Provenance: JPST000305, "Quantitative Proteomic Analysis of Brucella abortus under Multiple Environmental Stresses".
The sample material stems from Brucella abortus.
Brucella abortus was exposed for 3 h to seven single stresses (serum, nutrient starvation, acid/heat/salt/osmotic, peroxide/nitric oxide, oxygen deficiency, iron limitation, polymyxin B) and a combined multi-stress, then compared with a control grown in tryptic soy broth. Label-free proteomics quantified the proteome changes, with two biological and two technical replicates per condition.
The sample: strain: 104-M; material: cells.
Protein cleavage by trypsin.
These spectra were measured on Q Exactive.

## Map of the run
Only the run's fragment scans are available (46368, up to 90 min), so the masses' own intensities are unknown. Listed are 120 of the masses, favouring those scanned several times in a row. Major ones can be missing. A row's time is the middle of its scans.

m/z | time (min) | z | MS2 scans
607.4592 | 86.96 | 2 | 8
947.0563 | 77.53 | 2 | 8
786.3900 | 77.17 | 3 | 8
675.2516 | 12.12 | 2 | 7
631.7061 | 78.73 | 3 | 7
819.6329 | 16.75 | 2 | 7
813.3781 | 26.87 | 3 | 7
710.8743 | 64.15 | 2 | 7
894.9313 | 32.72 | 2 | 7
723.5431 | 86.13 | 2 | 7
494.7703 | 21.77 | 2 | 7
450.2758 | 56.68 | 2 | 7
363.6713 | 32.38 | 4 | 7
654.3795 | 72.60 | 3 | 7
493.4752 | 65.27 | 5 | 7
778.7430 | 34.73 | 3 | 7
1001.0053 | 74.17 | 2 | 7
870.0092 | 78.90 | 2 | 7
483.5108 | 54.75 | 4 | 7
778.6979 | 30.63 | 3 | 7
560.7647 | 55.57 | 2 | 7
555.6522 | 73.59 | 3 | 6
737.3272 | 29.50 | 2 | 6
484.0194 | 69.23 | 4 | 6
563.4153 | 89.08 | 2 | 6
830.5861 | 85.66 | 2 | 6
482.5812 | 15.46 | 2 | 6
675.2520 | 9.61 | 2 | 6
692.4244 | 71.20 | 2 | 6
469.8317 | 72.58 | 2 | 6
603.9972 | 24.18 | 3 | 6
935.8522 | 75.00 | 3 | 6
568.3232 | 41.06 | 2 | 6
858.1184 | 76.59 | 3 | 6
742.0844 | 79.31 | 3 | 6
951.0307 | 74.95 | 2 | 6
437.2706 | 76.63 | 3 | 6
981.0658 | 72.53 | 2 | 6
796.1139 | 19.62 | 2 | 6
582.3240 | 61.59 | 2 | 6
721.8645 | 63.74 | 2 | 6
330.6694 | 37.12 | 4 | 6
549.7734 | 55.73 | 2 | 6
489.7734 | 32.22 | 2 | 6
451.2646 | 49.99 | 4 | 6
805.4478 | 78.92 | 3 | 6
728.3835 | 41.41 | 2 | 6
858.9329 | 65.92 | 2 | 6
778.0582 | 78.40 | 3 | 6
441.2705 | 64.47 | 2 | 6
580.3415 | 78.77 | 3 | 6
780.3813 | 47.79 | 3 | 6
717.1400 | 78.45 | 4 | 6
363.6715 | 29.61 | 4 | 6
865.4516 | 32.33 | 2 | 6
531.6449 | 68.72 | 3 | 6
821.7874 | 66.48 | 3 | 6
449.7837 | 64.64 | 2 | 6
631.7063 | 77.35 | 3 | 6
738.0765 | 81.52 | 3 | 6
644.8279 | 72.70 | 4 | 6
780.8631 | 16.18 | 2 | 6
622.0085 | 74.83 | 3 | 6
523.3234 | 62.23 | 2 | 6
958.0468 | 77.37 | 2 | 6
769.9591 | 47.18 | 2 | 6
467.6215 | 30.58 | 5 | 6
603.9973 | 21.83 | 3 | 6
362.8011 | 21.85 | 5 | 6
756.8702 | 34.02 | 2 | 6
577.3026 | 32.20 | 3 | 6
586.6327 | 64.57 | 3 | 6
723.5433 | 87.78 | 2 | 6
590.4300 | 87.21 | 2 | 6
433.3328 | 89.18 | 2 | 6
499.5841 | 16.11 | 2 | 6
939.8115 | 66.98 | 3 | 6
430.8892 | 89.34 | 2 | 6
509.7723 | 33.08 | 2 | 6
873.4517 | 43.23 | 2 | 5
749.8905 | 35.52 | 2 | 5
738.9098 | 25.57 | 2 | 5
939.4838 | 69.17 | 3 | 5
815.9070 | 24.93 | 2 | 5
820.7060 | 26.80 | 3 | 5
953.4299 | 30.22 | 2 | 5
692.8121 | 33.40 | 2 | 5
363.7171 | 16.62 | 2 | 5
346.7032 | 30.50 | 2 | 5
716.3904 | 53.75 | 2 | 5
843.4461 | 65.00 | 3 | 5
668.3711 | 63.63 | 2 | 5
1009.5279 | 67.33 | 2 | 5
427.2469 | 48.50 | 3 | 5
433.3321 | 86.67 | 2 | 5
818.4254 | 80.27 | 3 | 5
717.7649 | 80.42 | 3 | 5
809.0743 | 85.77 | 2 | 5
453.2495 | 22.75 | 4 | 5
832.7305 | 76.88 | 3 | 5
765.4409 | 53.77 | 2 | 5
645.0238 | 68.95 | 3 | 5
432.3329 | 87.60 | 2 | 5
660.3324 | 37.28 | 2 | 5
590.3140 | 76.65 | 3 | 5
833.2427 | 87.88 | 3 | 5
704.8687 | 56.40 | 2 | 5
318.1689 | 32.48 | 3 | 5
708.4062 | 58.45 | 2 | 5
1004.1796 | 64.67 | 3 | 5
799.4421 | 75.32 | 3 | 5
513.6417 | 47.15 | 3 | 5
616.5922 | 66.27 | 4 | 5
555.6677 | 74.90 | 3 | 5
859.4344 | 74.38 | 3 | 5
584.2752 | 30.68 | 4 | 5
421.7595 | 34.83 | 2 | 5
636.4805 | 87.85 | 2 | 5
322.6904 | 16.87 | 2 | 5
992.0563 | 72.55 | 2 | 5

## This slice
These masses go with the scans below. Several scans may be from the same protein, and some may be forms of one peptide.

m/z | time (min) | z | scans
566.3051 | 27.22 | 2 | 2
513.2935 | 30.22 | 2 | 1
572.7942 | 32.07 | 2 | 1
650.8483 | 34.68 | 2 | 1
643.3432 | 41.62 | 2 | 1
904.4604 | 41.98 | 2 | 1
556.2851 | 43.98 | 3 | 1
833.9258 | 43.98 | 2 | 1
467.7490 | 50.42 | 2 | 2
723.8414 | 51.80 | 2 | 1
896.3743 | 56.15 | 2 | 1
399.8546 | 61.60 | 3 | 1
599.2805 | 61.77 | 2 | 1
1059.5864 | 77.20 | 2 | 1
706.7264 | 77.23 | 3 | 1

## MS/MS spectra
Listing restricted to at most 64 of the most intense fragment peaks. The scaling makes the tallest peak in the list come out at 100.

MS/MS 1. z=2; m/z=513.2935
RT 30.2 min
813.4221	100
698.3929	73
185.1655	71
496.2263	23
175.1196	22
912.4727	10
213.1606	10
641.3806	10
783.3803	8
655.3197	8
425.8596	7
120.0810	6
Candidates:
1. LVDGPQQLR: firm
Protein: Chromosome partition protein Smc (smc, Q57EM4)
What each peak is:
813.4221 → y7
698.3929 → y6
185.1655 → a2
175.1196 → y1
213.1606 → b2
641.3806 → y5

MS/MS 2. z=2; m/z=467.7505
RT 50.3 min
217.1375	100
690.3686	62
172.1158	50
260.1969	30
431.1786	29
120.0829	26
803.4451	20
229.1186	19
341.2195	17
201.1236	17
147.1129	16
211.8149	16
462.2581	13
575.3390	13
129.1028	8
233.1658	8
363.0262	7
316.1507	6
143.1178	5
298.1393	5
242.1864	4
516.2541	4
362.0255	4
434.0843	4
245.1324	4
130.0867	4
Candidates:
1. MIDLSDIK: firm
Protein: Hypothetical membrane protein (BruAb1_1971, Q57AQ9)
What each peak is:
217.1375 → a2
690.3686 → y6
260.1969 → y2
431.1786 → internal DLSD
803.4451 → y7
229.1186 → internal ID
201.1236 → internal LS
147.1129 → y1
462.2581 → y4
575.3390 → y5
129.1028 → y1-H2O
316.1507 → internal DLS
298.1393 → internal DLS-H2O
242.1864 → y2-H2O
245.1324 → b2
130.0867 → y1-NH3

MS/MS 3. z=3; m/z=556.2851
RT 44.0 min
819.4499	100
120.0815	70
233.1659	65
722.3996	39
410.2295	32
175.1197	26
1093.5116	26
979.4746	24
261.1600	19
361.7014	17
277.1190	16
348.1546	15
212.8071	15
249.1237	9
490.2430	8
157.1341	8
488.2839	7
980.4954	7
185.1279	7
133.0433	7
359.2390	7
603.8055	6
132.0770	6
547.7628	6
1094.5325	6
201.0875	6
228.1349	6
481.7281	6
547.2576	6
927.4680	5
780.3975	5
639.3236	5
Candidates:
1. IFEALNC[+57.0215]PPHEAIR: firm
Protein: Chromosome partition protein Smc (smc, Q57EM4)
What each peak is:
819.4499 → y7
120.0815 → imm. F
233.1659 → a2
722.3996 → y6
410.2295 → y7 2+
175.1197 → y1
1093.5116 → y9
979.4746 → y8
261.1600 → b2
361.7014 → y6 2+
277.1190 → internal FE
348.1546 → internal FEA
249.1237 → internal FE-CO
490.2430 → y8 2+
157.1341 → internal AL-CO
488.2839 → y4
185.1279 → internal AL
133.0433 → imm. C(cam)
359.2390 → y3
603.8055 → y10 2+
547.7628 → y9 2+ isotope
201.0875 → internal EA
228.1349 → internal LN
481.7281 → y8-NH3 2+
547.2576 → y9 2+
639.3236 → y11 2+

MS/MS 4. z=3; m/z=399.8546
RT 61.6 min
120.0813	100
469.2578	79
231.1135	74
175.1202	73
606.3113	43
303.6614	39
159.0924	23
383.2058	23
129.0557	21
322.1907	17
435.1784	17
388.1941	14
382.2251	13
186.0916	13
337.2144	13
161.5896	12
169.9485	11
Candidates:
1. EFEWHFFR: firm
Protein: Hypothetical membrane protein (BruAb1_1971, Q57AQ9)
What each peak is:
120.0813 → imm. F
469.2578 → y3
175.1202 → y1
606.3113 → y4
303.6614 → y4 2+
159.0924 → imm. W
322.1907 → y2
388.1941 → y5-NH3 2+

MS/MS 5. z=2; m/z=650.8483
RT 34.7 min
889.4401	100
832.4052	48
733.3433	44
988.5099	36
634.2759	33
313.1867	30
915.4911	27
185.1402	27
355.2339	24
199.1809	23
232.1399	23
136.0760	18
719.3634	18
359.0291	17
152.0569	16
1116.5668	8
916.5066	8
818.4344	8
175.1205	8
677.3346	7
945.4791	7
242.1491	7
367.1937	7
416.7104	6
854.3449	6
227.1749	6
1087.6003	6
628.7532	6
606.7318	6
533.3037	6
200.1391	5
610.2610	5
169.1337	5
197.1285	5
Candidates:
1. LAQVGVVSEADGR: firm
Protein: Chromosome partition protein Smc (smc, Q57EM4)
What each peak is:
889.4401 → y9
832.4052 → y8
733.3433 → y7
988.5099 → y10
634.2759 → y6
313.1867 → b3
355.2339 → internal VGVV
232.1399 → y2
1116.5668 → y11
175.1205 → y1
416.7104 → y8 2+
Probably mixed in: M[+15.9949]PHSASTGSYPVADSLSAR, charge 3, m/z 650.64; its peaks: y5 533.3037, y7 719.3634, y8 818.4344, y9 915.4911

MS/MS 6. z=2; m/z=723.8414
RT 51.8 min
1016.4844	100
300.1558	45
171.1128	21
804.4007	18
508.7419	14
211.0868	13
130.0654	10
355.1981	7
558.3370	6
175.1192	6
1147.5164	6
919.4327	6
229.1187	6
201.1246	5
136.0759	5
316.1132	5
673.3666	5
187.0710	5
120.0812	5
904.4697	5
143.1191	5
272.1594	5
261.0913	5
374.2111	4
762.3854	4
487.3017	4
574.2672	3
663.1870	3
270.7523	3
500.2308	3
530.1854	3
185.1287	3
Candidates:
1. LGEMPDMDAIAQR: firm
Protein: Chromosome partition protein Smc (smc, Q57EM4)
What each peak is:
1016.4844 → y9
300.1558 → b3
171.1128 → b2
804.4007 → y7
508.7419 → y9 2+
558.3370 → y5
175.1192 → y1
1147.5164 → y10
919.4327 → y8
673.3666 → y6
187.0710 → internal GE
143.1191 → a2
272.1594 → a3
261.0913 → internal EM
374.2111 → y3
487.3017 → y4
574.2672 → y10 2+
500.2308 → y9-NH3 2+
185.1287 → internal AI

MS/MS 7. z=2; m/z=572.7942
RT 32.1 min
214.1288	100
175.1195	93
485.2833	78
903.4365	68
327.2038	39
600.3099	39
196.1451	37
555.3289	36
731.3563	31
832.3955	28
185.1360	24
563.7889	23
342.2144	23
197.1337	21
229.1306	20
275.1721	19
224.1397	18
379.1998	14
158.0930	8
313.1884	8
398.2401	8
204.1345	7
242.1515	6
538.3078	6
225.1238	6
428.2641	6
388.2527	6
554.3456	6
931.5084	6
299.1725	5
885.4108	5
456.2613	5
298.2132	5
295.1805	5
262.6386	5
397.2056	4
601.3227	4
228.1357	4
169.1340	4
Candidates:
1. QLATMDGPGVR: firm
Protein: Hypothetical membrane protein (BruAb1_1971, Q57AQ9)
What each peak is:
175.1195 → y1
485.2833 → y5
903.4365 → y9
600.3099 → y6
731.3563 → y7
832.3955 → y8
563.7889 → p-H2O 2+
224.1397 → b2-H2O
158.0930 → y1-NH3
313.1884 → b3
242.1515 → b2
225.1238 → b2-NH3
428.2641 → y4
885.4108 → y9-H2O
295.1805 → b3-H2O
397.2056 → b4-NH3

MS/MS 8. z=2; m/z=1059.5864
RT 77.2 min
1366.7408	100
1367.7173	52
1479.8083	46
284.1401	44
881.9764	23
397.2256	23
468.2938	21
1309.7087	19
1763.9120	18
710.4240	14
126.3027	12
Candidates:
1. LLEPWLGSGLNIDELPVPR: good
Protein: Hypothetical membrane protein (BruAb1_1971, Q57AQ9)
What each peak is:
1366.7408 → y13
1479.8083 → y14
284.1401 → internal PW
881.9764 → y16 2+
397.2256 → internal PWL
468.2938 → y4
1309.7087 → y12
710.4240 → y6

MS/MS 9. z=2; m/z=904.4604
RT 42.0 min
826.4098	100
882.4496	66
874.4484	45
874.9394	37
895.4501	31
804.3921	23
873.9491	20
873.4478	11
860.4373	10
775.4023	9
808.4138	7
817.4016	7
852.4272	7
Candidates: not identified

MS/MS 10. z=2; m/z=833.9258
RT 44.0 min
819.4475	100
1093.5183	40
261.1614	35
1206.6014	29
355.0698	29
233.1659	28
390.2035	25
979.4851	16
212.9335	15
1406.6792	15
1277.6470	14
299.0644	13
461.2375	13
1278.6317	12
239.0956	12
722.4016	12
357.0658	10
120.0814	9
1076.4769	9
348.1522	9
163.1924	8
The same neutral mass as scan 3, in a different charge state and at about the same time. The peaks in common include that scan's b2, y6, y7, y8 and y9.
Candidates:
1. IFEALNC[+57.0215]PPHEAIR: firm
Protein: Chromosome partition protein Smc (smc, Q57EM4)
What each peak is:
819.4475 → y7
1093.5183 → y9
261.1614 → b2
1206.6014 → y10
233.1659 → a2
390.2035 → b3
979.4851 → y8
1406.6792 → y12
1277.6470 → y11
461.2375 → b4
722.4016 → y6
120.0814 → imm. F
1076.4769 → y9-NH3

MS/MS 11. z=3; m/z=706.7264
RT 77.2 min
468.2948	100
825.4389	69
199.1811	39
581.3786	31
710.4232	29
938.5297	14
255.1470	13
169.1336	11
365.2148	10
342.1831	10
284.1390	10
Candidates:
1. LLEPWLGSGLNIDELPVPR: good
Protein: Hypothetical membrane protein (BruAb1_1971, Q57AQ9)
What each peak is:
468.2948 → y4
825.4389 → y7
199.1811 → a2
581.3786 → y5
710.4232 → y6
938.5297 → y8
255.1470 → y2-NH3
284.1390 → internal PW

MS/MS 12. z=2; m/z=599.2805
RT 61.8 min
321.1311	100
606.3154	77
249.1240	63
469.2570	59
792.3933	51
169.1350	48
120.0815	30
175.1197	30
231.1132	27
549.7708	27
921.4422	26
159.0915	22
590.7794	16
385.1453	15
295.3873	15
Same neutral mass as scan 4, in a different charge state and at about the same time. Shared peaks include that scan's y1, y3 and y4.
Candidates:
1. EFEWHFFR: firm
Protein: Hypothetical membrane protein (BruAb1_1971, Q57AQ9)
What each peak is:
606.3154 → y4
249.1240 → a2
469.2570 → y3
792.3933 → y5
120.0815 → imm. F
175.1197 → y1
921.4422 → y6
159.0915 → imm. W

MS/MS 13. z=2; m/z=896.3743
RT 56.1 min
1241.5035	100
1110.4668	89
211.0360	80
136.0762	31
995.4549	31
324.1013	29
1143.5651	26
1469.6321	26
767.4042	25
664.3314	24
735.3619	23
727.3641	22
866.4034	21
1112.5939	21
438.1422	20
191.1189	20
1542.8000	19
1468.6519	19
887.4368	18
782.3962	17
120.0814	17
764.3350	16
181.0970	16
Candidates:
1. YC[+57.0215]NLMDEMAASTETR: firm
Protein: Chromosome partition protein Smc (smc, Q57EM4)
What each peak is:
1241.5035 → y11
1110.4668 → y10
136.0762 → imm. Y
995.4549 → y9
324.1013 → b2
664.3314 → y6
735.3619 → y7
866.4034 → y8
438.1422 → b3
1468.6519 → y13

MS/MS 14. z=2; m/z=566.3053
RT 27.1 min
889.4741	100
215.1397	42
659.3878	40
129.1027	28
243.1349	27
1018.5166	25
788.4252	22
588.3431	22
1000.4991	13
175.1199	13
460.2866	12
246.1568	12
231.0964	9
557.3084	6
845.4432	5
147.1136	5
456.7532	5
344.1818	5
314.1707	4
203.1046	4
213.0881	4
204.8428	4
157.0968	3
Candidates:
1. IETEAQTLAR: firm
Protein: Chromosome partition protein Smc (smc, Q57EM4)
What each peak is:
889.4741 → y8
215.1397 → a2
659.3878 → y6
243.1349 → b2
1018.5166 → y9
788.4252 → y7
588.3431 → y5
1000.4991 → y9-H2O
175.1199 → y1
460.2866 → y4
246.1568 → y2
231.0964 → internal ET
557.3084 → p-H2O 2+
344.1818 → b3
203.1046 → internal ET-CO
213.0881 → internal ET-H2O

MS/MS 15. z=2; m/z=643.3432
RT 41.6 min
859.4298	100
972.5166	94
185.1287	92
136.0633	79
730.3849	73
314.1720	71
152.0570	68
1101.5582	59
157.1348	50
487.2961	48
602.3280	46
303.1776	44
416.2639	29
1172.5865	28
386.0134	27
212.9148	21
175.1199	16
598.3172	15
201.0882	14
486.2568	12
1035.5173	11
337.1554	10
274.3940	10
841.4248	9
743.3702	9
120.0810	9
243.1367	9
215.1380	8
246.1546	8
Candidates:
1. LAELEQDAIGAR: firm
Protein: Chromosome partition protein Smc (smc, Q57EM4)
What each peak is:
859.4298 → y8
972.5166 → y9
185.1287 → b2
730.3849 → y7
314.1720 → b3
1101.5582 → y10
157.1348 → a2
487.2961 → y5
602.3280 → y6
303.1776 → y3
416.2639 → y4
1172.5865 → y11
175.1199 → y1
201.0882 → internal AE
841.4248 → y8-H2O
243.1367 → internal EL
215.1380 → internal EL-CO
246.1546 → y2

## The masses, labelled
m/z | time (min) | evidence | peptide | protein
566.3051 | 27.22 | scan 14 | IETEAQTLAR | smc
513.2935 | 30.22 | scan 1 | LVDGPQQLR | smc
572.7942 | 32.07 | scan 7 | QLATMDGPGVR | Hypothetical membrane protein (Q57AQ9)
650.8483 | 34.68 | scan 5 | LAQVGVVSEADGR | smc
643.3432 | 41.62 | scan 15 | LAELEQDAIGAR | smc
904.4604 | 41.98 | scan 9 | no label | -
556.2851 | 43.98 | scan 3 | IFEALNC[+57.0215]PPHEAIR | smc
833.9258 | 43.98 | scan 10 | IFEALNC[+57.0215]PPHEAIR | smc
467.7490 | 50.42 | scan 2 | MIDLSDIK | Hypothetical membrane protein (Q57AQ9)
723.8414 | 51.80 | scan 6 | LGEMPDMDAIAQR | smc
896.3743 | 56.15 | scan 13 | YC[+57.0215]NLMDEMAASTETR | smc
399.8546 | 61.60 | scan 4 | EFEWHFFR | Hypothetical membrane protein (Q57AQ9)
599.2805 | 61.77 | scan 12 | EFEWHFFR | Hypothetical membrane protein (Q57AQ9)
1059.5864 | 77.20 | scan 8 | LLEPWLGSGLNIDELPVPR | Hypothetical membrane protein (Q57AQ9)
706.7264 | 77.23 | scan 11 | LLEPWLGSGLNIDELPVPR | Hypothetical membrane protein (Q57AQ9)

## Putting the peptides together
- Scans 1, 3, 5, 6, 10, 13, 14 and 15: 7 peptides of Chromosome partition protein Smc (smc, Q57EM4). These scans cover residues 491-500, 569-577, 580-592, 637-648, 735-747, 902-915 and 1093-1107 of its 1152 residues.
- Scans 2, 4, 7, 8, 11 and 12: 4 peptides of Hypothetical membrane protein (BruAb1_1971, Q57AQ9). These scans cover residues 1-8, 124-142, 239-246 and 321-331 of its 333 residues.